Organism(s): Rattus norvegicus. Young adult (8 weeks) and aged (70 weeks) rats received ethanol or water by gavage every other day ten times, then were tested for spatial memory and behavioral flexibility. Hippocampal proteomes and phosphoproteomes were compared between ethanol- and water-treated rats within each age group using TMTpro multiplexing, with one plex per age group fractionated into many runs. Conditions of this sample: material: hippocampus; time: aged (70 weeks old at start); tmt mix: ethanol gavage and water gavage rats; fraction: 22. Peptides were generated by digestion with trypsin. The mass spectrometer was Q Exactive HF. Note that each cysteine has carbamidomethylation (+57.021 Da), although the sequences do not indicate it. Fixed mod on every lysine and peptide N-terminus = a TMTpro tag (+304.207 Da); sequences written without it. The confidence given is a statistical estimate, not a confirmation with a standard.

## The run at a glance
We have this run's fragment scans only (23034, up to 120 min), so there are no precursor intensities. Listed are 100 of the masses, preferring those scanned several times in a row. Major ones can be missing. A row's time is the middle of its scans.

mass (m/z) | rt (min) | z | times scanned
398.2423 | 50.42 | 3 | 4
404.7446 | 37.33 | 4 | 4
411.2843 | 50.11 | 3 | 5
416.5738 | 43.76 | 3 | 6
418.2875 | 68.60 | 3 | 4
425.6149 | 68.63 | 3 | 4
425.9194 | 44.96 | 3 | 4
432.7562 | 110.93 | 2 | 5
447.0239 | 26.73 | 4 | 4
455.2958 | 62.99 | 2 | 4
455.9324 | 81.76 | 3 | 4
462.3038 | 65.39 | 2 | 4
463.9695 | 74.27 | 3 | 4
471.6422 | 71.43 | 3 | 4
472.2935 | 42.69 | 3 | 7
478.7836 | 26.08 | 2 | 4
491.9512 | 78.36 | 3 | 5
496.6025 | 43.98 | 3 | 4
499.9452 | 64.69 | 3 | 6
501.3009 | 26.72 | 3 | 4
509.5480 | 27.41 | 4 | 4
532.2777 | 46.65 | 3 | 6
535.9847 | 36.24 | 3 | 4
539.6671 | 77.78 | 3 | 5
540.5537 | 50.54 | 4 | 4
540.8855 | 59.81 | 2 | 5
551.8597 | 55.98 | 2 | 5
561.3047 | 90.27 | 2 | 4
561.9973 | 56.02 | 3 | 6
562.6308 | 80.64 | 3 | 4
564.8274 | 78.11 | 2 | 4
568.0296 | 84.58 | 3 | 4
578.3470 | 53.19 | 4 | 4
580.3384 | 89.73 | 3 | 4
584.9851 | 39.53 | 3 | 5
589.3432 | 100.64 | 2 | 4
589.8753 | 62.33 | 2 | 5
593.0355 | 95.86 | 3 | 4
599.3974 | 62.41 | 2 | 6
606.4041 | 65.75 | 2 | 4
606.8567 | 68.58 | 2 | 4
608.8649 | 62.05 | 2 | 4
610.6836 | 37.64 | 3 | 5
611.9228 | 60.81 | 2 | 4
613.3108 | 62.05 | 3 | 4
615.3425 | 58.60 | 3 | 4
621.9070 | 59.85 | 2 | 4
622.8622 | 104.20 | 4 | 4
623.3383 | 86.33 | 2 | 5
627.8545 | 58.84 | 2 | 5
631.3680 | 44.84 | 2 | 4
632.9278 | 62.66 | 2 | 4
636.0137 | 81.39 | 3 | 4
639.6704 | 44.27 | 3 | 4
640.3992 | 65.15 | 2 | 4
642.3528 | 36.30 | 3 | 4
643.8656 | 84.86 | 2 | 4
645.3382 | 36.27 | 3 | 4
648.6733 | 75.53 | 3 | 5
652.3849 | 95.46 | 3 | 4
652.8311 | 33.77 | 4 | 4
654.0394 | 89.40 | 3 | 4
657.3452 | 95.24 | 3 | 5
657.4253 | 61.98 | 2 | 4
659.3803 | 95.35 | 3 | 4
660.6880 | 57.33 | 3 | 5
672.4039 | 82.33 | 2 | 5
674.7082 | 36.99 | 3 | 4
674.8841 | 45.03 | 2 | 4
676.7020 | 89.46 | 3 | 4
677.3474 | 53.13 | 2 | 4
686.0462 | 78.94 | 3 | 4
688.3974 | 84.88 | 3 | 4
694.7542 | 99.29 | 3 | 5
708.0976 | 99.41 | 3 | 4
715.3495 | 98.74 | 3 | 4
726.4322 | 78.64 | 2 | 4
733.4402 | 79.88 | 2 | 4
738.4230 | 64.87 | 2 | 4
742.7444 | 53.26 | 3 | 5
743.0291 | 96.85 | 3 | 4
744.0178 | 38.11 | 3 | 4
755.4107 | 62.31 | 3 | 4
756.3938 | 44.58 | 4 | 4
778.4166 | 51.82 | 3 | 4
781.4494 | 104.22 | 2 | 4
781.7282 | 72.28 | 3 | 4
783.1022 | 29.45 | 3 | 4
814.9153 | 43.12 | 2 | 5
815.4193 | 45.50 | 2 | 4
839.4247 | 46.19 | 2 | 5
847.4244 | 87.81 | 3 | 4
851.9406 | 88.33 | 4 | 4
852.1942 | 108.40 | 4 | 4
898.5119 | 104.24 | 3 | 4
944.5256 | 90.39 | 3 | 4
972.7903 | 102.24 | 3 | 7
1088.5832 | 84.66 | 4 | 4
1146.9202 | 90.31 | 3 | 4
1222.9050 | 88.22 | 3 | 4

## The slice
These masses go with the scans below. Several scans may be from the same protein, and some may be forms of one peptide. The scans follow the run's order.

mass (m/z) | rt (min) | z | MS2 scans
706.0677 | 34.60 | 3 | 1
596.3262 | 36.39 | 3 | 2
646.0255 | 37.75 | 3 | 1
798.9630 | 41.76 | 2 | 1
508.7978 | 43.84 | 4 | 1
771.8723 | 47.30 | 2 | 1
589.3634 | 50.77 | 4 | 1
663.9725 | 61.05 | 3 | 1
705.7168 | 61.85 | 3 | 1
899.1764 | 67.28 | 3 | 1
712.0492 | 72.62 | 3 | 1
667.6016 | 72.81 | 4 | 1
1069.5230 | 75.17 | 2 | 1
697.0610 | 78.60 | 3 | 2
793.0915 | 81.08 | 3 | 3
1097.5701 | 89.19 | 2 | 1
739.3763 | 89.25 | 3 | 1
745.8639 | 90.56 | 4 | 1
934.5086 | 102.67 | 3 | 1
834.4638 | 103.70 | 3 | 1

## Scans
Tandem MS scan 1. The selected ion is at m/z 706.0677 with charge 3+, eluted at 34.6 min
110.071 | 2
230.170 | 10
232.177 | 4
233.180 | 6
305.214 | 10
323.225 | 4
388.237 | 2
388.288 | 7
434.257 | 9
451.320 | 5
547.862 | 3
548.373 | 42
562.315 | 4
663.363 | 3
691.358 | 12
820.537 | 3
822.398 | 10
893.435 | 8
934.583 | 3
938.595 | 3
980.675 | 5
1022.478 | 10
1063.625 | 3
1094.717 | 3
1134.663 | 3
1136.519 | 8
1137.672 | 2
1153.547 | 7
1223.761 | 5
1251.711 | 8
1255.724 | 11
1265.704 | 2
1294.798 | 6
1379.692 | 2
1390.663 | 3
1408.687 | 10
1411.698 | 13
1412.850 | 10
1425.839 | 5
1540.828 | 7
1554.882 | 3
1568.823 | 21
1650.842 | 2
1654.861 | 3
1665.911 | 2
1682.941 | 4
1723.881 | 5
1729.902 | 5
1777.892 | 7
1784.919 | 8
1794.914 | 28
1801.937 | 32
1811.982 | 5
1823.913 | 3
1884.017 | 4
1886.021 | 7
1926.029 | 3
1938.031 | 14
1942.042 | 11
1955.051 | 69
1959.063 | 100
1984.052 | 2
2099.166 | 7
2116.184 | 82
Peak annotations:
| m/z | ion |
|---|---|
| 451.320 | y1 |
| 548.373 | y2 |
| 980.675 | y3 |
| 1094.717 | y4 |
| 547.862 | y4 2+ |
| 1223.761 | y5 |
| 1294.798 | y6 |
| 1425.839 | y7 |
| 1554.882 | y8 |
| 1682.941 | y9 |
| 434.257 | b1 |
| 562.315 | b2 |
| 691.358 | b3 |
| 822.398 | b4 |
| 893.435 | b5 |
| 1022.478 | b6 |
| 1136.519 | b7 |
| 1568.823 | b8 |
| 1665.911 | y9-NH3 |
| 663.363 | a3 |
| 1540.828 | a8 |
| 2116.184 | p |
| 305.214 | whole tag |
First choice: EQEMAENKPK - high
Protein: Prospero homeobox 1 (Prox1, A0A8I6A8R7)

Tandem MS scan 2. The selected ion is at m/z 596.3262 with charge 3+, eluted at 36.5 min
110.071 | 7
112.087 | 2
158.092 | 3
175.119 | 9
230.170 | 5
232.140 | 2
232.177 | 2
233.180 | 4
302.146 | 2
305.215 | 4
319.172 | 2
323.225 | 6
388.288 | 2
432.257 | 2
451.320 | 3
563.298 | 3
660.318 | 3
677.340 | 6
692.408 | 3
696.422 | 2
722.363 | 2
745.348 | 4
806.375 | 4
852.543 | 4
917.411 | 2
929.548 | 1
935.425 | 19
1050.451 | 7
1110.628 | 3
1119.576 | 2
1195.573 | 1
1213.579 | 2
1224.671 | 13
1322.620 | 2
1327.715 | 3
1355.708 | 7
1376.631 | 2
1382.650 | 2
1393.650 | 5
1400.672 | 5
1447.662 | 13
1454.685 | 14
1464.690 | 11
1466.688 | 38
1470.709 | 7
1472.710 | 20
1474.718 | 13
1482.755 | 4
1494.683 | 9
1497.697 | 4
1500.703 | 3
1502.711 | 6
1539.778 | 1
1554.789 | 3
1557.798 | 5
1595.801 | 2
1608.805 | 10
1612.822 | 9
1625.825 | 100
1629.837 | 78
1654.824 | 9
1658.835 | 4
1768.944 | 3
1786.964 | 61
Peak annotations:
| m/z | ion |
|---|---|
| 175.119 | y1 |
| 232.140 | y2 |
| 319.172 | y3 |
| 432.257 | y4 |
| 563.298 | y5 |
| 677.340 | y6 |
| 806.375 | y7 |
| 935.425 | y8 |
| 1050.451 | y9 |
| 852.543 | b2 |
| 1110.628 | b4 |
| 1224.671 | b5 |
| 1355.708 | b6 |
| 158.092 | y1-NH3 |
| 302.146 | y3-NH3 |
| 660.318 | y6-NH3 |
| 917.411 | y8-H2O |
| 1327.715 | a6 |
| 1786.964 | p |
| 112.087 | immonium R-NH3 |
| 305.215 | whole tag |
First choice: KDEENMLSGR - high
Protein: GPALPP motifs-containing protein 1 (Gpalpp1, Q4V893)

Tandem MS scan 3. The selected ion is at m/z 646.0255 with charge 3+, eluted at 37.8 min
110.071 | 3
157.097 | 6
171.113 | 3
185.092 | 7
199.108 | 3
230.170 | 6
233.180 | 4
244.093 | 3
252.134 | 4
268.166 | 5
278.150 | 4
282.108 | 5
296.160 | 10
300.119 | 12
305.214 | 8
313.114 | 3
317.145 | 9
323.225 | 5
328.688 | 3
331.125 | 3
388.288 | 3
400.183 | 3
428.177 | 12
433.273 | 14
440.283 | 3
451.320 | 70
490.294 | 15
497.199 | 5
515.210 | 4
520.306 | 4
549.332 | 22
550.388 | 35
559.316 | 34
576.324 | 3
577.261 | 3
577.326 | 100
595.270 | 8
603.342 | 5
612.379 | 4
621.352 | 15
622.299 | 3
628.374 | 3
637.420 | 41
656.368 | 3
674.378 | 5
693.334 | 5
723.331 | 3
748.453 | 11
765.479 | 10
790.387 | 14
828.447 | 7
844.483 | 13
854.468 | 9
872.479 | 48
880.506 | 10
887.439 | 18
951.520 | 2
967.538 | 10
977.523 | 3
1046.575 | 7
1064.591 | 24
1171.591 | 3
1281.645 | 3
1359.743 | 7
Peak annotations:
| m/z | ion |
|---|---|
| 451.320 | y1 |
| 550.388 | y2 |
| 637.420 | y3 |
| 765.479 | y4 |
| 880.506 | y5 |
| 967.538 | y6 |
| 1064.591 | y7 |
| 1359.743 | y10 |
| 433.273 | b1 |
| 490.294 | b2 |
| 577.326 | b3 |
| 674.378 | b4 |
| 872.479 | b6 |
| 1171.591 | b9 |
| 748.453 | y4-NH3 |
| 1046.575 | y7-H2O |
| 559.316 | b3-H2O |
| 656.368 | b4-H2O |
| 854.468 | b6-H2O |
| 951.520 | b7-H2O |
| 1281.645 | b10-H2O |
| 549.332 | a3 |
| 844.483 | a6 |
| 157.097 | SP-CO internal |
| 171.113 | PT-CO internal |
| 185.092 | SP internal |
| 199.108 | PT internal |
| 244.093 | DQ internal |
| 278.150 | PPT-H2O internal |
| 282.108 | PSD-H2O internal |
| 296.160 | PPT internal |
| 300.119 | PSD internal |
| 313.114 | SDQ-H2O internal |
| 331.125 | SDQ internal |
| 428.177 | PSDQ internal |
| 515.210 | PSDQS internal |
| 595.270 | PPTPSD internal |
| 305.214 | whole tag |
First choice: QGSPPTPSDQSVK - high
Protein: Heme-binding protein 1 (Hebp1, A0A9K3Y6Z3)

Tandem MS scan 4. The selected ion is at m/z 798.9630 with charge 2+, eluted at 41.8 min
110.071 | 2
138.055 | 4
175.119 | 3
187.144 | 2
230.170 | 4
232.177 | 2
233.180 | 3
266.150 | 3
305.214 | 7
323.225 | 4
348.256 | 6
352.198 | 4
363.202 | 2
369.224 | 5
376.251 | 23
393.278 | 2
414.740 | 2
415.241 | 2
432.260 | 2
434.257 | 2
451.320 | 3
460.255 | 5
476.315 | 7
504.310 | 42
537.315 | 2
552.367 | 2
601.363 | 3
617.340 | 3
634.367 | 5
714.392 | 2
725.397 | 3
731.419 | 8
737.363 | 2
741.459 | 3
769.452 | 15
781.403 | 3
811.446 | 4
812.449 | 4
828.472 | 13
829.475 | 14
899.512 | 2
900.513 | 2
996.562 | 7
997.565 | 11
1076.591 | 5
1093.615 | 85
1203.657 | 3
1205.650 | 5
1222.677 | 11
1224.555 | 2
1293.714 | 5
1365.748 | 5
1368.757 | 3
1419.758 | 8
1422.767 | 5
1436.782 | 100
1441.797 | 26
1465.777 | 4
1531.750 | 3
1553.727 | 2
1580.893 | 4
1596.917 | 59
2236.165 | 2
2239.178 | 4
Peak annotations:
| m/z | ion |
|---|---|
| 175.119 | y1 |
| 369.224 | y3 |
| 537.315 | y5 |
| 634.367 | y6 |
| 731.419 | y7 |
| 828.472 | y8 |
| 414.740 | y8 2+ |
| 899.512 | y9 |
| 996.562 | y10 |
| 1093.615 | y11 |
| 376.251 | b1 |
| 504.310 | b2 |
| 601.363 | b3 |
| 769.452 | b5 |
| 352.198 | y3-NH3 |
| 617.340 | y6-NH3 |
| 714.392 | y7-NH3 |
| 811.446 | y8-NH3 |
| 1076.591 | y11-NH3 |
| 348.256 | a1 |
| 476.315 | a2 |
| 741.459 | a5 |
| 1596.917 | p |
| 266.150 | PPA internal |
| 363.202 | PPAP internal |
| 460.255 | PPAPP internal |
| 305.214 | whole tag |
| 415.241 | y8 2+ M+1 |
| 900.513 | y9 M+1 |
First choice: AQPPAPPPPAPPR - high
Protein: Family with sequence similarity 171, member A2 (Fam171a2, D3ZT47)

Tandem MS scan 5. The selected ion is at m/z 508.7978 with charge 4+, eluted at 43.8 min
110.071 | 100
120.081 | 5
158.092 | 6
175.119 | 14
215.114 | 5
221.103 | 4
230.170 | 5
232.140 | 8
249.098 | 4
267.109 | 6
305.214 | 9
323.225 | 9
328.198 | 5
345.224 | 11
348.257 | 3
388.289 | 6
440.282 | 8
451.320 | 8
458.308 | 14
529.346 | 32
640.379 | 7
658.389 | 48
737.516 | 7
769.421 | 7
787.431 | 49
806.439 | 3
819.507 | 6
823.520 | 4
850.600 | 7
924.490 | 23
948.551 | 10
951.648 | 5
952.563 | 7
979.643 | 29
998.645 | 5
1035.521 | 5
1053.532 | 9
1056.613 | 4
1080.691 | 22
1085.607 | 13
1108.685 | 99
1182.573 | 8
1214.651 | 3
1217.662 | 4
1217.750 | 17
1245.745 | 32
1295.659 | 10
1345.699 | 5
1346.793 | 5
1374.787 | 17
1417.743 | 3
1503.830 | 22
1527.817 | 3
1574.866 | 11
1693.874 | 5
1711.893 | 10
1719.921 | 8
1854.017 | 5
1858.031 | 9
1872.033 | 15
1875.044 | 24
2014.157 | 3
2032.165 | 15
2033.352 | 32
Peak annotations:
| m/z | ion |
|---|---|
| 175.119 | y1 |
| 232.140 | y2 |
| 345.224 | y3 |
| 458.308 | y4 |
| 529.346 | y5 |
| 658.389 | y6 |
| 787.431 | y7 |
| 924.490 | y8 |
| 1053.532 | y9 |
| 1182.573 | y10 |
| 1295.659 | y11 |
| 737.516 | b1 |
| 850.600 | b2 |
| 979.643 | b3 |
| 1108.685 | b4 |
| 1245.745 | b5 |
| 1374.787 | b6 |
| 1503.830 | b7 |
| 1574.866 | b8 |
| 158.092 | y1-NH3 |
| 215.114 | y2-NH3 |
| 328.198 | y3-NH3 |
| 640.379 | y6-H2O |
| 769.421 | y7-H2O |
| 1035.521 | y9-H2O |
| 951.648 | a3 |
| 1080.691 | a4 |
| 1217.750 | a5 |
| 1346.793 | a6 |
| 2032.165 | p |
| 249.098 | EH-H2O internal |
| 267.109 | EH internal |
| 110.071 | immonium H |
| 305.214 | whole tag |
First choice: KLEEHEEALLGR - high
Protein: Golgin B1 (Golgb1, G3V6A8)

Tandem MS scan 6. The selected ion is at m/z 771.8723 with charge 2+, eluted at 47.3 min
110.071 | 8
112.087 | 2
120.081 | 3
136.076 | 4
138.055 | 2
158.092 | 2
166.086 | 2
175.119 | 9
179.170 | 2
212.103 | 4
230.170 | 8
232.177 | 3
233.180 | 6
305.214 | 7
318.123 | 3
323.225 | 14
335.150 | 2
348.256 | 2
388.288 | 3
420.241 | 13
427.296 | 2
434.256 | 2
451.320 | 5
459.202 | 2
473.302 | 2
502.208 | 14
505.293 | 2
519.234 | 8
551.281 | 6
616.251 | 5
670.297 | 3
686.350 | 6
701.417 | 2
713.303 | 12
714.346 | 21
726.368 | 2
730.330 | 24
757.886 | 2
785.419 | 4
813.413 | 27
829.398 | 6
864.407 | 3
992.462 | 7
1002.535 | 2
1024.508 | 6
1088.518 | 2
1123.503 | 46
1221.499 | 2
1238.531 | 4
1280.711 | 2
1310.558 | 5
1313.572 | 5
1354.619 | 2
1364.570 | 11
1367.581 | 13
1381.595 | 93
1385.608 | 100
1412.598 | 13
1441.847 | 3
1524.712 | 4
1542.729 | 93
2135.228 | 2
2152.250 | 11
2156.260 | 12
Peak annotations:
| m/z | ion |
|---|---|
| 175.119 | y1 |
| 335.150 | y2 |
| 519.234 | y4 |
| 730.330 | y6 |
| 829.398 | y7 |
| 992.462 | y8 |
| 1123.503 | y9 |
| 420.241 | b1 |
| 551.281 | b2 |
| 714.346 | b3 |
| 813.413 | b4 |
| 1024.508 | b6 |
| 158.092 | y1-NH3 |
| 318.123 | y2-NH3 |
| 502.208 | y4-NH3 |
| 616.251 | y5-NH3 |
| 713.303 | y6-NH3 |
| 686.350 | a3 |
| 785.419 | a4 |
| 1542.729 | p |
| 112.087 | immonium R-NH3 |
| 136.076 | immonium Y |
| 305.214 | whole tag |
First choice: DMYVPNPSCR - high
Protein: E3 ubiquitin-protein ligase HECTD3 (Hectd3, F1LVZ9)

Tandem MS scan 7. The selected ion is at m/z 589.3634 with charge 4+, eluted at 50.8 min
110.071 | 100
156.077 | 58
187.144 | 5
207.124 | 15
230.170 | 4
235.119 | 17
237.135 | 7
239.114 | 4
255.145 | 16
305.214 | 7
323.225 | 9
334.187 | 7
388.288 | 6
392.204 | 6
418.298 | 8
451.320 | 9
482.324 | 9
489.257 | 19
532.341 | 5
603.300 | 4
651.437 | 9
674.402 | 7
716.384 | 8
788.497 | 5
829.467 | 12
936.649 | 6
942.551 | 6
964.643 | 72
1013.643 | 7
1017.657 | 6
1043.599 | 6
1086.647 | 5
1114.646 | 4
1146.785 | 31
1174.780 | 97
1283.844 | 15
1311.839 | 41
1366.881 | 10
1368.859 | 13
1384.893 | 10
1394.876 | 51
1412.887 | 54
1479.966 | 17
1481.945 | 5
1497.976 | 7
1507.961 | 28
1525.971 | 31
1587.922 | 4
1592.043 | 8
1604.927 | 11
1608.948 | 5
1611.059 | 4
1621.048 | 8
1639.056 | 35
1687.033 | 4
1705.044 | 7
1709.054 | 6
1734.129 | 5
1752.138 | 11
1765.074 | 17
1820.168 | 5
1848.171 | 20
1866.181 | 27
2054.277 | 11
Peak annotations:
| m/z | ion |
|---|---|
| 156.077 | y1 |
| 255.145 | y2 |
| 392.204 | y3 |
| 489.257 | y4 |
| 603.300 | y5 |
| 716.384 | y6 |
| 829.467 | y7 |
| 942.551 | y8 |
| 1043.599 | y9 |
| 418.298 | b1 |
| 532.341 | b2 |
| 964.643 | b3 |
| 1174.780 | b5 |
| 1311.839 | b6 |
| 1412.887 | b7 |
| 1525.971 | b8 |
| 1639.056 | b9 |
| 1752.138 | b10 |
| 1866.181 | b11 |
| 237.135 | y2-H2O |
| 1394.876 | b7-H2O |
| 1507.961 | b8-H2O |
| 1621.048 | b9-H2O |
| 1734.129 | b10-H2O |
| 1848.171 | b11-H2O |
| 936.649 | a3 |
| 1146.785 | a5 |
| 1283.844 | a6 |
| 1384.893 | a7 |
| 1497.976 | a8 |
| 1611.059 | a9 |
| 207.124 | PH-CO internal |
| 235.119 | PH internal |
| 239.114 | HT internal |
| 334.187 | PHV internal |
| 110.071 | immonium H |
| 305.214 | whole tag |
First choice: INKPIHTIILNPHVH - high
Protein: Calcium/calmodulin-dependent protein kinase type II subunit delta (Camk2d, P15791)

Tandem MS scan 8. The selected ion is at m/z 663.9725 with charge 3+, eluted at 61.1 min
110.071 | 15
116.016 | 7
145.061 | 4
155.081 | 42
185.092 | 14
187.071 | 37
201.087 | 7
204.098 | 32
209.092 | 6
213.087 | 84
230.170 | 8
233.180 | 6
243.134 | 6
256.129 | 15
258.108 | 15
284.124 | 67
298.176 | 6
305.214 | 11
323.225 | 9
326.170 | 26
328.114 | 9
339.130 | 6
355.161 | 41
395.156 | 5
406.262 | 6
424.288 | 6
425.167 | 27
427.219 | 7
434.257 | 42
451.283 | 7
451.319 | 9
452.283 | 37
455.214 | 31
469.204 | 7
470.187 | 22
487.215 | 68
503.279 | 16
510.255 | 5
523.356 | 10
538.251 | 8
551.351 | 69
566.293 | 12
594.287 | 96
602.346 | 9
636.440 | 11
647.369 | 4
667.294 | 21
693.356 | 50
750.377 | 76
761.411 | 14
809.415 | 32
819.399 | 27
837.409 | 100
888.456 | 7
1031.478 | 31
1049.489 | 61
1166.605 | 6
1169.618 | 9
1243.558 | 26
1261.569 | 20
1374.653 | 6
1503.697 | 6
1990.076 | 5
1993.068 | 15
Peak annotations:
| m/z | ion |
|---|---|
| 204.098 | y2 |
| 487.215 | y5 |
| 434.257 | b1 |
| 594.287 | b2 |
| 693.356 | b3 |
| 750.377 | b4 |
| 837.409 | b5 |
| 1049.489 | b7 |
| 1261.569 | b9 |
| 1374.653 | b10 |
| 1503.697 | b11 |
| 187.071 | y2-NH3 |
| 469.204 | y5-H2O |
| 470.187 | y5-NH3 |
| 819.399 | b5-H2O |
| 1031.478 | b7-H2O |
| 1243.558 | b9-H2O |
| 406.262 | a1 |
| 566.293 | a2 |
| 809.415 | a5 |
| 145.061 | GS internal |
| 155.081 | PG internal |
| 185.092 | SP internal |
| 201.087 | EA internal |
| 213.087 | PD internal |
| 243.134 | LE internal |
| 258.108 | GEA internal |
| 284.124 | EPG internal |
| 326.170 | PDL internal |
| 328.114 | DPD internal |
| 355.161 | PGEA internal |
| 425.167 | PDPD internal |
| 455.214 | PDLE internal |
| 538.251 | PDPDL internal |
| 667.294 | PDPDLE internal |
| 305.214 | whole tag |
First choice: ECVGSPDPDLEPGEAN - high
Protein: GRIP1-associated protein 1 (Gripap1, Q9JHZ4)

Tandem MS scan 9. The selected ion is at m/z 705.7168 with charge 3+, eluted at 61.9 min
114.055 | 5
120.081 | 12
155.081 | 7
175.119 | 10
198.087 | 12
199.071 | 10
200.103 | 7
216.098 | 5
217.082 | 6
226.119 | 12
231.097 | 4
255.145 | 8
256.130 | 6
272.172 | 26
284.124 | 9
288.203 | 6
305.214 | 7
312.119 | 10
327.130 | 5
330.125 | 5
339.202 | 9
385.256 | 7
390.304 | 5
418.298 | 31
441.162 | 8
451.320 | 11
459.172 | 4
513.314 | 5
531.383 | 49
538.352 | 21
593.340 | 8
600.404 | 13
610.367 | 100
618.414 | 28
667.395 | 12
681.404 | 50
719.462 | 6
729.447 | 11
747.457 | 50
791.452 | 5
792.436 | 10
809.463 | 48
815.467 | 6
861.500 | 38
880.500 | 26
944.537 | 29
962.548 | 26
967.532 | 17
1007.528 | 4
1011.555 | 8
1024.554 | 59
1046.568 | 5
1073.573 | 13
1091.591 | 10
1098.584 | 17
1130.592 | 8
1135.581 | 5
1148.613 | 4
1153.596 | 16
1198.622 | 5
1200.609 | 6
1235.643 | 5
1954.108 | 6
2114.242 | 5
Peak annotations:
| m/z | ion |
|---|---|
| 175.119 | y1 |
| 272.172 | y2 |
| 385.256 | y3 |
| 513.314 | y4 |
| 610.367 | y5 |
| 681.404 | y6 |
| 809.463 | y7 |
| 880.500 | y8 |
| 967.532 | y9 |
| 1024.554 | y10 |
| 1153.596 | y11 |
| 418.298 | b1 |
| 531.383 | b2 |
| 618.414 | b3 |
| 747.457 | b4 |
| 861.500 | b5 |
| 962.548 | b6 |
| 1091.591 | b7 |
| 1148.613 | b8 |
| 1235.643 | b9 |
| 255.145 | y2-NH3 |
| 593.340 | y5-NH3 |
| 792.436 | y7-NH3 |
| 1007.528 | y10-NH3 |
| 1135.581 | y11-H2O |
| 600.404 | b3-H2O |
| 729.447 | b4-H2O |
| 944.537 | b6-H2O |
| 1073.573 | b7-H2O |
| 1130.592 | b8-H2O |
| 390.304 | a1 |
| 719.462 | a4 |
| 198.087 | NT-H2O internal |
| 199.071 | SE-H2O internal |
| 200.103 | AQ internal |
| 216.098 | NT internal |
| 217.082 | SE internal |
| 226.119 | PQ internal |
| 231.097 | TE internal |
| 339.202 | PQL internal |
| 305.214 | whole tag |
First choice: LISENTEGSAQAPQLPR - high
Protein: Mitogen-activated protein kinase kinase kinase kinase (Map4k5, D3ZHL6)

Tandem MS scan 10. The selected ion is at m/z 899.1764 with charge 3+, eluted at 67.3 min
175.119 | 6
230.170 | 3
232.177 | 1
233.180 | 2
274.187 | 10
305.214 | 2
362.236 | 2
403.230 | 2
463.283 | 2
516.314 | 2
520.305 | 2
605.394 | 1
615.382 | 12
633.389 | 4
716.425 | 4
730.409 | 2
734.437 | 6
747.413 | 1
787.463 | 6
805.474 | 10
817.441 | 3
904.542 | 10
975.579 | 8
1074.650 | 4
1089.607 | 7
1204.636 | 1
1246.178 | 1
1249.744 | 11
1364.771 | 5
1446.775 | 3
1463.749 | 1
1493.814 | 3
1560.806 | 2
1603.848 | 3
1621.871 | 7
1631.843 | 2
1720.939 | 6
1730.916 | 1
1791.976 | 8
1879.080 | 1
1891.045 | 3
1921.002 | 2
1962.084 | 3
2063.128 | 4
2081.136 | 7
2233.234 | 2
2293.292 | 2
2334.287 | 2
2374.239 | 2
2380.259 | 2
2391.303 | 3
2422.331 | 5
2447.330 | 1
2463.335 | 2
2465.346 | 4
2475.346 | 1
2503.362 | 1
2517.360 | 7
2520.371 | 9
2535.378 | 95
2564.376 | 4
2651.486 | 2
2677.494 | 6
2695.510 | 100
Peak annotations:
| m/z | ion |
|---|---|
| 175.119 | y1 |
| 274.187 | y2 |
| 403.230 | y3 |
| 516.314 | y4 |
| 615.382 | y5 |
| 730.409 | y6 |
| 817.441 | y7 |
| 1249.744 | y8 |
| 1364.771 | y9 |
| 1493.814 | y10 |
| 747.413 | y10 2+ |
| 1621.871 | y11 |
| 1720.939 | y12 |
| 1791.976 | y13 |
| 1891.045 | y14 |
| 1962.084 | y15 |
| 2063.128 | y16 |
| 2233.234 | y18 |
| 2334.287 | y19 |
| 362.236 | b1 |
| 463.283 | b2 |
| 520.305 | b3 |
| 633.389 | b4 |
| 734.437 | b5 |
| 805.474 | b6 |
| 904.542 | b7 |
| 975.579 | b8 |
| 1074.650 | b9 |
| 1446.775 | b12 |
| 1879.080 | b13 |
| 2081.136 | b15 |
| 2293.292 | b17 |
| 2422.331 | b18 |
| 1603.848 | y11-H2O |
| 716.425 | b5-H2O |
| 787.463 | b6-H2O |
| 605.394 | a4 |
| 2695.510 | p |
| 305.214 | whole tag |
First choice: GTGLTAVAVQEDKSDVIEVR - high
Protein: Sushi domain containing 2 (Susd2, A0A0G2K0Q8)

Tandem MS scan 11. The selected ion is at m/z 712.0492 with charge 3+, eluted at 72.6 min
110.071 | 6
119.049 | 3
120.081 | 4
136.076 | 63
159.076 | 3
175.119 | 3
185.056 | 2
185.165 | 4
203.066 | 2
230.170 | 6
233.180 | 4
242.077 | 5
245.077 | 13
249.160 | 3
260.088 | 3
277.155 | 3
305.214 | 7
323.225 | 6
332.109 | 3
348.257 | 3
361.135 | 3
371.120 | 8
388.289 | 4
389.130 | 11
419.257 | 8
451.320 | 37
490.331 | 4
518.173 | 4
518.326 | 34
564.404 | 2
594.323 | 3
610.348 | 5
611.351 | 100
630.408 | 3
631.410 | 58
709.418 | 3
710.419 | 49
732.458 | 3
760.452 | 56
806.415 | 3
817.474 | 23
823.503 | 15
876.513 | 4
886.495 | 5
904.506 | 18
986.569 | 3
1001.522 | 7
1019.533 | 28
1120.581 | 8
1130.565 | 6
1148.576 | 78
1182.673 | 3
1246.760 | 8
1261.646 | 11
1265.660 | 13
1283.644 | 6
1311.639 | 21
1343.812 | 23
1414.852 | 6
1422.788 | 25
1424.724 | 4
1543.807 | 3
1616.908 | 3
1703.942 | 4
Peak annotations:
| m/z | ion |
|---|---|
| 451.320 | y1 |
| 611.351 | y2 |
| 710.419 | y3 |
| 823.503 | y4 |
| 986.569 | y5 |
| 419.257 | b1 |
| 518.326 | b2 |
| 631.410 | b3 |
| 760.452 | b4 |
| 817.474 | b5 |
| 904.506 | b6 |
| 1019.533 | b7 |
| 1148.576 | b8 |
| 1311.639 | b9 |
| 1424.724 | b10 |
| 594.323 | y2-NH3 |
| 886.495 | b6-H2O |
| 1001.522 | b7-H2O |
| 1130.565 | b8-H2O |
| 490.331 | a2 |
| 732.458 | a4 |
| 876.513 | a6 |
| 1120.581 | a8 |
| 1283.644 | a9 |
| 185.056 | SD-H2O internal |
| 203.066 | SD internal |
| 242.077 | GSD-H2O internal |
| 245.077 | DE internal |
| 249.160 | YL-CO internal |
| 260.088 | GSD internal |
| 277.155 | YL internal |
| 332.109 | SDE internal |
| 389.130 | EGSD internal |
| 136.076 | immonium Y |
| 305.214 | whole tag |
First choice: NVLEGSDEYLVCK - high
Protein: Igh-6 protein (Igh-6, Q569B3)

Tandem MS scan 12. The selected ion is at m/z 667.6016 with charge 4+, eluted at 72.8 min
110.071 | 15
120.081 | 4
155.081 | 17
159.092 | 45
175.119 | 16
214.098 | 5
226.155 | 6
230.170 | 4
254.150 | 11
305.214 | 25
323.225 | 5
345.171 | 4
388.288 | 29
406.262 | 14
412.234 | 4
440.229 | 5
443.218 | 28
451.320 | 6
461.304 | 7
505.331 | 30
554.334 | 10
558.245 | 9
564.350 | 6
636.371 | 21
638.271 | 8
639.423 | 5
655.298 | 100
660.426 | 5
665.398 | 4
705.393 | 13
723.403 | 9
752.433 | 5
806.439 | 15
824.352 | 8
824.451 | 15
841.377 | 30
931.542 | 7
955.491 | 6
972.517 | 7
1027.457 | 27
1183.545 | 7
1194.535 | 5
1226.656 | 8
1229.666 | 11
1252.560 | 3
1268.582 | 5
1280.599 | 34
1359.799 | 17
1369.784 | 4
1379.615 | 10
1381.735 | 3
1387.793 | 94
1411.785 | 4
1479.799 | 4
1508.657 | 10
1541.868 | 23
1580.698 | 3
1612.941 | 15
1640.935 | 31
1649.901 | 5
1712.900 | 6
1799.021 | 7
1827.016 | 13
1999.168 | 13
Peak annotations:
| m/z | ion |
|---|---|
| 175.119 | y1 |
| 443.218 | y3 |
| 558.245 | y4 |
| 655.298 | y5 |
| 841.377 | y6 |
| 1027.457 | y7 |
| 1183.545 | y9 |
| 1280.599 | y10 |
| 1712.900 | y11 |
| 406.262 | b1 |
| 505.331 | b2 |
| 636.371 | b3 |
| 723.403 | b4 |
| 824.451 | b5 |
| 955.491 | b6 |
| 1387.793 | b7 |
| 1541.868 | b9 |
| 1640.935 | b10 |
| 1827.016 | b11 |
| 638.271 | y5-NH3 |
| 824.352 | y6-NH3 |
| 705.393 | b4-H2O |
| 806.439 | b5-H2O |
| 1369.784 | b7-H2O |
| 1359.799 | a7 |
| 1612.941 | a10 |
| 1799.021 | a11 |
| 155.081 | PG internal |
| 254.150 | PGV internal |
| 440.229 | PGVW internal |
| 564.350 | MK internal |
| 665.398 | TMK internal |
| 752.433 | STMK internal |
| 110.071 | immonium H |
| 159.092 | immonium W |
| 305.214 | whole tag |
First choice: TVMSTMKPGVWWPDMHR - high
Protein: Xaa-Pro dipeptidase (Pepd, Q5I0D7)

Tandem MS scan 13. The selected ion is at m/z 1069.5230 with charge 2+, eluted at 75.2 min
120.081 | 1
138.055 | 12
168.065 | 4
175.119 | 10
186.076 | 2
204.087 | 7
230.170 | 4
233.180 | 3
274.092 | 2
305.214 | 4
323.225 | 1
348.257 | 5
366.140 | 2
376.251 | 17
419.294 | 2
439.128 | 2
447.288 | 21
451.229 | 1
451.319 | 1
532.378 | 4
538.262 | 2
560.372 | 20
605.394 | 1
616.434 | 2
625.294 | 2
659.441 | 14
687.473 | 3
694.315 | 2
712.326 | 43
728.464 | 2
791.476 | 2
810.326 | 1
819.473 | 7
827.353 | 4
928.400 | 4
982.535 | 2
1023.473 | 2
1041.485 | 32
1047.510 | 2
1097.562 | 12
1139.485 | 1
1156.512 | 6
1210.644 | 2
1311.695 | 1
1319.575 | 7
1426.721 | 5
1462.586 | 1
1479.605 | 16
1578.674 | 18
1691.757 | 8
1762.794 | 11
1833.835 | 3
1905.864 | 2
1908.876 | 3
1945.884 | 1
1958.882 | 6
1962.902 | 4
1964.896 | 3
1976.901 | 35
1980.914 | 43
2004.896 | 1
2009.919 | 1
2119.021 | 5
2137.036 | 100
Peak annotations:
| m/z | ion |
|---|---|
| 175.119 | y1 |
| 451.229 | y3 |
| 538.262 | y4 |
| 625.294 | y5 |
| 712.326 | y6 |
| 827.353 | y7 |
| 928.400 | y8 |
| 1041.485 | y9 |
| 1156.512 | y10 |
| 1319.575 | y11 |
| 1479.605 | y12 |
| 1578.674 | y13 |
| 1691.757 | y14 |
| 1762.794 | y15 |
| 376.251 | b1 |
| 447.288 | b2 |
| 560.372 | b3 |
| 659.441 | b4 |
| 819.473 | b5 |
| 982.535 | b6 |
| 1097.562 | b7 |
| 1210.644 | b8 |
| 1311.695 | b9 |
| 1426.721 | b10 |
| 694.315 | y6-H2O |
| 810.326 | y7-NH3 |
| 1023.473 | y9-H2O |
| 1139.485 | y10-NH3 |
| 1462.586 | y12-NH3 |
| 348.257 | a1 |
| 419.294 | a2 |
| 532.378 | a3 |
| 791.476 | a5 |
| 439.128 | CYD internal |
| 120.081 | immonium F |
| 305.214 | whole tag |
First choice: AAIVCYDLTDSSSFER - high
Protein: Ras-related protein Rab-24 (Rab24, A6KAU5)

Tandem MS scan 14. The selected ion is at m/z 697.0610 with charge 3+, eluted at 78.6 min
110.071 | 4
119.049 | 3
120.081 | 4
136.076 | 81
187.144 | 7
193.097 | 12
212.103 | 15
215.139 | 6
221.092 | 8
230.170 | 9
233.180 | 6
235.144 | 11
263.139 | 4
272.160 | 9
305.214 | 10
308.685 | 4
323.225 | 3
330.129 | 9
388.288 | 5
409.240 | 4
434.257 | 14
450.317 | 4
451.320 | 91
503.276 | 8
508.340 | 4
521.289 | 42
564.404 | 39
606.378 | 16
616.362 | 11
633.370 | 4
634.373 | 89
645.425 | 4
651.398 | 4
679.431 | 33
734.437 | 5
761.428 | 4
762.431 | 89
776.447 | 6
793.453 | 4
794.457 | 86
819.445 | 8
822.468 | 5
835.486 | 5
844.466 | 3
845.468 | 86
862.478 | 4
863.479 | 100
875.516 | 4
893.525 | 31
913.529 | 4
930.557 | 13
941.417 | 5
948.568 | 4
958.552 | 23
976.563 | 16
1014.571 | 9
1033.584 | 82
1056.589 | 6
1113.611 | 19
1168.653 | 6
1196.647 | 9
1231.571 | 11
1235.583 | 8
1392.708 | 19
Peak annotations:
| m/z | ion |
|---|---|
| 451.320 | y1 |
| 564.404 | y2 |
| 679.431 | y3 |
| 794.457 | y4 |
| 893.525 | y5 |
| 1056.589 | y6 |
| 1113.611 | y7 |
| 434.257 | b1 |
| 521.289 | b2 |
| 634.373 | b3 |
| 762.431 | b4 |
| 863.479 | b5 |
| 976.563 | b6 |
| 1033.584 | b7 |
| 1196.647 | b8 |
| 776.447 | y4-H2O |
| 875.516 | y5-H2O |
| 503.276 | b2-H2O |
| 616.362 | b3-H2O |
| 845.468 | b5-H2O |
| 958.552 | b6-H2O |
| 606.378 | a3 |
| 734.437 | a4 |
| 835.486 | a5 |
| 948.568 | a6 |
| 1168.653 | a8 |
| 187.144 | TL-CO internal |
| 193.097 | GY-CO internal |
| 215.139 | TL internal |
| 221.092 | GY internal |
| 235.144 | YV-CO internal |
| 263.139 | YV internal |
| 272.160 | TLG internal |
| 330.129 | VDD internal |
| 136.076 | immonium Y |
| 305.214 | whole tag |
First choice: ESIQTLGYVDDLK - high
Protein: Sushi domain containing 2 (Susd2, A0A0G2K0Q8)

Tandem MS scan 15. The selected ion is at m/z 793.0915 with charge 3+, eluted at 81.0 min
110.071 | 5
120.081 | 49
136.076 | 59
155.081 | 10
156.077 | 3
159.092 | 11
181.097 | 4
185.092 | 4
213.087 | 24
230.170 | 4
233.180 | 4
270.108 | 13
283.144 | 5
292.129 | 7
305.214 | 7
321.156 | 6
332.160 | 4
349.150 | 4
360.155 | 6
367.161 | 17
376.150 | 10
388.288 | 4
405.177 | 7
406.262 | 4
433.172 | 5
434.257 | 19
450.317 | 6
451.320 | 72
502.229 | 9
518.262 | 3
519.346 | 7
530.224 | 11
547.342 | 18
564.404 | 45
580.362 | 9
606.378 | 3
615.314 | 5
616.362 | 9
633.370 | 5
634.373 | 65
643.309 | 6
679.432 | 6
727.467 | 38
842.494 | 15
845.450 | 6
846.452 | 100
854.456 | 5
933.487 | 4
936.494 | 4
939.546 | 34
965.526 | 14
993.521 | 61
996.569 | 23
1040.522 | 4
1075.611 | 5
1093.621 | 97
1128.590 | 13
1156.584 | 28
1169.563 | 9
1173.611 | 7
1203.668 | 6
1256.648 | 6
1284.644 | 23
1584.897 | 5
Peak annotations:
| m/z | ion |
|---|---|
| 451.320 | y1 |
| 564.404 | y2 |
| 727.467 | y3 |
| 842.494 | y4 |
| 939.546 | y5 |
| 996.569 | y6 |
| 1093.621 | y7 |
| 434.257 | b1 |
| 547.342 | b2 |
| 634.373 | b3 |
| 846.452 | b5 |
| 993.521 | b6 |
| 1156.584 | b7 |
| 1284.644 | b8 |
| 1075.611 | y7-H2O |
| 1203.668 | y8-H2O |
| 616.362 | b3-H2O |
| 406.262 | a1 |
| 519.346 | a2 |
| 606.378 | a3 |
| 965.526 | a6 |
| 1128.590 | a7 |
| 1256.648 | a8 |
| 155.081 | PG internal |
| 185.092 | SP internal |
| 213.087 | PD internal |
| 270.108 | GPD internal |
| 292.129 | YQ internal |
| 360.155 | PDF internal |
| 367.161 | PGPD internal |
| 376.150 | PDY internal |
| 433.172 | GPDY internal |
| 530.224 | PGPDY internal |
| 643.309 | PGPDYI internal |
| 120.081 | immonium F |
| 136.076 | immonium Y |
| 305.214 | whole tag |
First choice: ELSPDFYQPGPDYIK - high
Protein: Junctophilin (Jph1, A6JF93)

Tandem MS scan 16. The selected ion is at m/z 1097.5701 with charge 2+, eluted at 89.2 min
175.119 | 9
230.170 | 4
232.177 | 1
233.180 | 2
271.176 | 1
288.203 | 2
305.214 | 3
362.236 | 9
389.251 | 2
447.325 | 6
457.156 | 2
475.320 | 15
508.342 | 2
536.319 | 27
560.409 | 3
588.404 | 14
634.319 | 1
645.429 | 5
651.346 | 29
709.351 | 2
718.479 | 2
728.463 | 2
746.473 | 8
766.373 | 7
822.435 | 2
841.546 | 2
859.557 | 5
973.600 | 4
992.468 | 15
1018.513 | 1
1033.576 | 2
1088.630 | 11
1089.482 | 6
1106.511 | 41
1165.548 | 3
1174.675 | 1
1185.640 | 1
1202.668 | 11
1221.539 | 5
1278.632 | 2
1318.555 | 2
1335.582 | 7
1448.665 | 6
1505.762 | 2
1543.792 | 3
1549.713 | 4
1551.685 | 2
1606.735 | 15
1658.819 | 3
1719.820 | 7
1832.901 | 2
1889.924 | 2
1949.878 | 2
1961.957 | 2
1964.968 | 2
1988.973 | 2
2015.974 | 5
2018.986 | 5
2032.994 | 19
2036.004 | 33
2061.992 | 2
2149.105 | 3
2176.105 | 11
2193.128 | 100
Peak annotations:
| m/z | ion |
|---|---|
| 175.119 | y1 |
| 288.203 | y2 |
| 389.251 | y3 |
| 536.319 | y4 |
| 651.346 | y5 |
| 766.373 | y6 |
| 992.468 | y8 |
| 1106.511 | y9 |
| 1221.539 | y10 |
| 1335.582 | y11 |
| 1448.665 | y12 |
| 1549.713 | y13 |
| 1606.735 | y14 |
| 1719.820 | y15 |
| 1832.901 | y16 |
| 362.236 | b1 |
| 475.320 | b2 |
| 588.404 | b3 |
| 645.429 | b4 |
| 746.473 | b5 |
| 859.557 | b6 |
| 973.600 | b7 |
| 1088.630 | b8 |
| 1202.668 | b9 |
| 1543.792 | b12 |
| 1658.819 | b13 |
| 271.176 | y2-NH3 |
| 634.319 | y5-NH3 |
| 1089.482 | y9-NH3 |
| 1318.555 | y11-NH3 |
| 728.463 | b5-H2O |
| 841.546 | b6-H2O |
| 1185.640 | b9-NH3 |
| 1889.924 | b15-NH3 |
| 447.325 | a2 |
| 560.409 | a3 |
| 718.479 | a5 |
| 1174.675 | a9 |
| 457.156 | PEDD internal |
| 305.214 | whole tag |
First choice: GLLGTLNDNPEDDFTLR - high
Protein: Sushi domain containing 2 (Susd2, A0A0G2K0Q8)

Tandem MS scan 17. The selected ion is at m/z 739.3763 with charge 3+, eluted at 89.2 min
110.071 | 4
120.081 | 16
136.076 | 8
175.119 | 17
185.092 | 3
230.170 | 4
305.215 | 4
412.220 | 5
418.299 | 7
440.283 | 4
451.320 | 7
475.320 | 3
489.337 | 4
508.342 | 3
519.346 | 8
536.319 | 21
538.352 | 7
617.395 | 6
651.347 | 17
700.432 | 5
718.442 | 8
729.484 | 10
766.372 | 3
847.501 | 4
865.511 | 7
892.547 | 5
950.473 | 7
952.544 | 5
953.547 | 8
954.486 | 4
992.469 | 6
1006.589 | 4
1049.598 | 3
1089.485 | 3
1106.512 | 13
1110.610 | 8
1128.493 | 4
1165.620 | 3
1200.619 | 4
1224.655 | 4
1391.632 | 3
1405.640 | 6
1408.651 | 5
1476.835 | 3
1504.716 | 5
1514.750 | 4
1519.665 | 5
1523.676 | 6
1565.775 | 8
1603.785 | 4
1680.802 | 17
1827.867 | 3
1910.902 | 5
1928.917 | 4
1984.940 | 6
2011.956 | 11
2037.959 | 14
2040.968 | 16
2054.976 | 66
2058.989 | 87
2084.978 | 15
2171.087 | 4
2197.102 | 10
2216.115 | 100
Compared with scan 16, this peptide measures about 21.98 Da heavier. Shared peaks include scan 16's b2, y1, y4, y5, y6, y8 and y9. Moved by the same mass: scan 16's b8 to 1110.610, b9 to 1224.655, b12 to 1565.775, b13 to 1680.802.
Peak annotations:
| m/z | ion |
|---|---|
| 175.119 | y1 |
| 536.319 | y4 |
| 651.347 | y5 |
| 766.372 | y6 |
| 992.469 | y8 |
| 1106.512 | y9 |
| 475.320 | b2 |
| 1110.610 | b8 |
| 1224.655 | b9 |
| 1565.775 | b12 |
| 1680.802 | b13 |
| 1827.867 | b14 |
| 1928.917 | b15 |
| 1089.485 | y9-NH3 |
| 1910.902 | b15-H2O |
| 2216.115 | p |
| 120.081 | immonium F |
| 305.215 | whole tag |
First choice: GLLGTLNDNPEDDFTLR + a sodium ion in place of a proton (+21.982 Da) (site open) - fairly high
Protein: Sushi domain containing 2 (Susd2, A0A0G2K0Q8)

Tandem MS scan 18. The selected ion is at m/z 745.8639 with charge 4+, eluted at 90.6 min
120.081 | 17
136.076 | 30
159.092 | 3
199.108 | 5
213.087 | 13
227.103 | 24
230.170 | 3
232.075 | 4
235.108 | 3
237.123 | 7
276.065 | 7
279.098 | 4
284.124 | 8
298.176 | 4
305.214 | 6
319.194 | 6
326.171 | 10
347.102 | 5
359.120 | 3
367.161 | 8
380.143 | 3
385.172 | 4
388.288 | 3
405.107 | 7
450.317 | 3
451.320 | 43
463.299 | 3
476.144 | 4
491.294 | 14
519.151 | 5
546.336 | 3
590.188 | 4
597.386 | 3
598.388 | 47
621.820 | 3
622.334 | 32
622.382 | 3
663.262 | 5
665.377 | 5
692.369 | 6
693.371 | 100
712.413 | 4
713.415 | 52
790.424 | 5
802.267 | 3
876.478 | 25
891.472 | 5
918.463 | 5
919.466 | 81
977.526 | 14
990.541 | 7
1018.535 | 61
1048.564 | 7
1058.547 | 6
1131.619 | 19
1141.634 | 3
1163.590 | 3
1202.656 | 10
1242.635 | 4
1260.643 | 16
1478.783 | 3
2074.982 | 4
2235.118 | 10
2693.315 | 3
Peak annotations:
| m/z | ion |
|---|---|
| 451.320 | y1 |
| 598.388 | y2 |
| 713.415 | y3 |
| 876.478 | y4 |
| 977.526 | y5 |
| 1048.564 | y6 |
| 1163.590 | y7 |
| 1260.643 | y8 |
| 491.294 | b1 |
| 622.334 | b2 |
| 693.371 | b3 |
| 790.424 | b4 |
| 919.466 | b5 |
| 1018.535 | b6 |
| 1131.619 | b7 |
| 1202.656 | b8 |
| 1242.635 | y8-H2O |
| 621.820 | y8-H2O 2+ |
| 463.299 | a1 |
| 665.377 | a3 |
| 891.472 | a5 |
| 990.541 | a6 |
| 199.108 | PE-CO internal |
| 213.087 | PD internal |
| 227.103 | PE internal |
| 232.075 | AC internal |
| 276.065 | CD internal |
| 279.098 | YD internal |
| 284.124 | PDA internal |
| 326.171 | PEV internal |
| 347.102 | ACD internal |
| 359.120 | DEN internal |
| 380.143 | TYD internal |
| 385.172 | PDAT internal |
| 405.107 | CDE internal |
| 476.144 | ACDE internal |
| 519.151 | CDEN internal |
| 663.262 | PDATYD internal |
| 120.081 | immonium F |
| 136.076 | immonium Y |
| 159.092 | immonium W |
| 305.214 | whole tag |
First choice: WMAPEVIACDENPDATYDFK - high
Protein: a variant or close relative of Misshapen-like kinase 1 (Mink1, F1LP90)

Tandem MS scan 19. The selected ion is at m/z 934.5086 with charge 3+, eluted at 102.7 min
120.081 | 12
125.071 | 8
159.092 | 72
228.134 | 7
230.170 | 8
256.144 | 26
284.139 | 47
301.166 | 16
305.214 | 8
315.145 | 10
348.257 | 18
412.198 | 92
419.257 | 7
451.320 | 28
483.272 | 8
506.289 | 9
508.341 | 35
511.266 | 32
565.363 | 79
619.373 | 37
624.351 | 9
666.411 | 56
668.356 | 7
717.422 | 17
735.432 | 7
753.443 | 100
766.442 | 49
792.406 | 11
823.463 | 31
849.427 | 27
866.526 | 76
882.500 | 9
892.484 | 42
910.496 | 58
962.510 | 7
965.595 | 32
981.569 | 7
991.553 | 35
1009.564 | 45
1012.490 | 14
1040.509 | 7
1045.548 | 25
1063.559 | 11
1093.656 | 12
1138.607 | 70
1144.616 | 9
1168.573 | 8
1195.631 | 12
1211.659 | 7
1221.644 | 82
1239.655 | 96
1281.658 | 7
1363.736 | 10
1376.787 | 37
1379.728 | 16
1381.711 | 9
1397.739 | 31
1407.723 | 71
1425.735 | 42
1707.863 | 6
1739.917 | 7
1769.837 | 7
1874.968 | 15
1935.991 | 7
Peak annotations:
| m/z | ion |
|---|---|
| 451.320 | y1 |
| 508.341 | y2 |
| 565.363 | y3 |
| 666.411 | y4 |
| 753.443 | y5 |
| 866.526 | y6 |
| 965.595 | y7 |
| 1093.656 | y8 |
| 1376.787 | y10 |
| 419.257 | b1 |
| 506.289 | b2 |
| 619.373 | b3 |
| 766.442 | b4 |
| 823.463 | b5 |
| 910.496 | b6 |
| 1009.564 | b7 |
| 1138.607 | b8 |
| 1239.655 | b9 |
| 1425.735 | b10 |
| 1935.991 | b14 |
| 735.432 | y5-H2O |
| 892.484 | b6-H2O |
| 991.553 | b7-H2O |
| 1221.644 | b9-H2O |
| 1407.723 | b10-H2O |
| 882.500 | a6 |
| 981.569 | a7 |
| 1211.659 | a9 |
| 1397.739 | a10 |
| 228.134 | QV internal |
| 256.144 | WP-CO internal |
| 284.139 | WP internal |
| 315.145 | WQ internal |
| 412.198 | PWQ internal |
| 511.266 | PWQV internal |
| 624.351 | PWQVL internal |
| 120.081 | immonium F |
| 159.092 | immonium W |
| 305.214 | whole tag |
First choice: NSLFGSVETWPWQVLSTGGK - high
Protein: Heme-binding protein 1 (Hebp1, A0A9K3Y6Z3)

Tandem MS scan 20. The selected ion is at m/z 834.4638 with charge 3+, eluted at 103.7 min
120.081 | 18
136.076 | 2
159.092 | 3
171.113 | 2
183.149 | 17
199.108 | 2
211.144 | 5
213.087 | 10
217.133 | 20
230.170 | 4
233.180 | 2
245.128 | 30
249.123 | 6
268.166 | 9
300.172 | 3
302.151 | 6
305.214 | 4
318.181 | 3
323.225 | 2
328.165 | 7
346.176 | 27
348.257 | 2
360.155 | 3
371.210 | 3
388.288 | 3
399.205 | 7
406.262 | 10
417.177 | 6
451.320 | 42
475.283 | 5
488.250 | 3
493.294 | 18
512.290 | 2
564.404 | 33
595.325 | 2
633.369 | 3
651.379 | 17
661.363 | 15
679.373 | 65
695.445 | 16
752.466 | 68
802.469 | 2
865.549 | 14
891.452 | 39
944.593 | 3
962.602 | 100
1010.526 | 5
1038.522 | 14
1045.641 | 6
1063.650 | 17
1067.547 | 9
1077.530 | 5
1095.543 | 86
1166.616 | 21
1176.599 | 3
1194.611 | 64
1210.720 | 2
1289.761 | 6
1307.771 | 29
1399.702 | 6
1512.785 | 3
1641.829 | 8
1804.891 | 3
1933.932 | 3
Peak annotations:
| m/z | ion |
|---|---|
| 451.320 | y1 |
| 564.404 | y2 |
| 695.445 | y3 |
| 752.466 | y4 |
| 865.549 | y5 |
| 962.602 | y6 |
| 1063.650 | y7 |
| 1210.720 | y8 |
| 1307.771 | y9 |
| 406.262 | b1 |
| 493.294 | b2 |
| 679.373 | b3 |
| 891.452 | b5 |
| 1038.522 | b6 |
| 1095.543 | b7 |
| 1194.611 | b8 |
| 1045.641 | y7-H2O |
| 1289.761 | y9-H2O |
| 475.283 | b2-H2O |
| 661.363 | b3-H2O |
| 1077.530 | b7-H2O |
| 1176.599 | b8-H2O |
| 651.379 | a3 |
| 1010.526 | a6 |
| 1067.547 | a7 |
| 1166.616 | a8 |
| 171.113 | IG internal |
| 183.149 | PI-CO internal |
| 199.108 | TP internal |
| 211.144 | PI internal |
| 213.087 | PD internal |
| 217.133 | PF-CO internal |
| 245.128 | PF internal |
| 249.123 | FT internal |
| 268.166 | PIG internal |
| 302.151 | IGM internal |
| 328.165 | PFT-H2O internal |
| 346.176 | PFT internal |
| 360.155 | PDF internal |
| 399.205 | PIGM internal |
| 417.177 | PDFG internal |
| 512.290 | PIGML internal |
| 120.081 | immonium F |
| 159.092 | immonium W |
| 305.214 | whole tag |
First choice: TSWPDFGVPFTPIGMLK - high
Protein: Receptor-type tyrosine-protein phosphatase epsilon (Ptpre, B2GV87) (or a close relative)

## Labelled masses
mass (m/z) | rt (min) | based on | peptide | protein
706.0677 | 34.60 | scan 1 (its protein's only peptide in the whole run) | EQEMAENKPK | Prox1 (rests on one peptide)
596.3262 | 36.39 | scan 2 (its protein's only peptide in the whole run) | KDEENMLSGR | Gpalpp1 (rests on one peptide)
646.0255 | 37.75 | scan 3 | QGSPPTPSDQSVK | Hebp1
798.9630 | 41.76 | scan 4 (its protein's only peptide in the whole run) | AQPPAPPPPAPPR | Fam171a2 (rests on one peptide)
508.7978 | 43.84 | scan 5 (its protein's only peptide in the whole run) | KLEEHEEALLGR | Golgb1 (rests on one peptide)
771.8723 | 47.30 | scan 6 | DMYVPNPSCR | Hectd3
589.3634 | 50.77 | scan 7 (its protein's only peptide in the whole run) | INKPIHTIILNPHVH | Camk2d (rests on one peptide)
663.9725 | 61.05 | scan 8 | ECVGSPDPDLEPGEAN | Gripap1
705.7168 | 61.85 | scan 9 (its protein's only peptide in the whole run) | LISENTEGSAQAPQLPR | Map4k5 (rests on one peptide)
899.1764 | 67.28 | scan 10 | GTGLTAVAVQEDKSDVIEVR | Susd2
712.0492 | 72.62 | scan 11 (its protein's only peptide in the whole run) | NVLEGSDEYLVCK | Igh-6 (rests on one peptide)
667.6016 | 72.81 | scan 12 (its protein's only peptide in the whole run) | TVMSTMKPGVWWPDMHR | Pepd (rests on one peptide)
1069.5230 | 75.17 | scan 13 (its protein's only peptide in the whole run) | AAIVCYDLTDSSSFER | Rab24 (rests on one peptide)
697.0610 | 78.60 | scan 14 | ESIQTLGYVDDLK | Susd2
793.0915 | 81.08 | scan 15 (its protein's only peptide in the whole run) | ELSPDFYQPGPDYIK | Jph1 (rests on one peptide)
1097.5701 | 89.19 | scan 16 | GLLGTLNDNPEDDFTLR | Susd2
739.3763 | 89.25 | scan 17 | GLLGTLNDNPEDDFTLR, carrying a sodium ion in place of a proton (+21.982 Da) at an undetermined site | Susd2
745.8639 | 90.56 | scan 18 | WMAPEVIACDENPDATYDFK | a variant or close relative of Mink1
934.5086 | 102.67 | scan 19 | NSLFGSVETWPWQVLSTGGK | Hebp1
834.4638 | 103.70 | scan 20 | TSWPDFGVPFTPIGMLK | Ptpre (or a close relative)

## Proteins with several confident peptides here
- Scans 3 and 19: 2 peptides of Heme-binding protein 1 (Hebp1, A0A9K3Y6Z3). These scans cover residues 7-26 and 109-121 of its 190 residues.
- Scans 10, 14, 16 and 17: 3 peptides of Sushi domain containing 2 (Susd2, A0A0G2K0Q8). These scans cover residues 96-108, 502-521 and 596-612 of its 825 residues.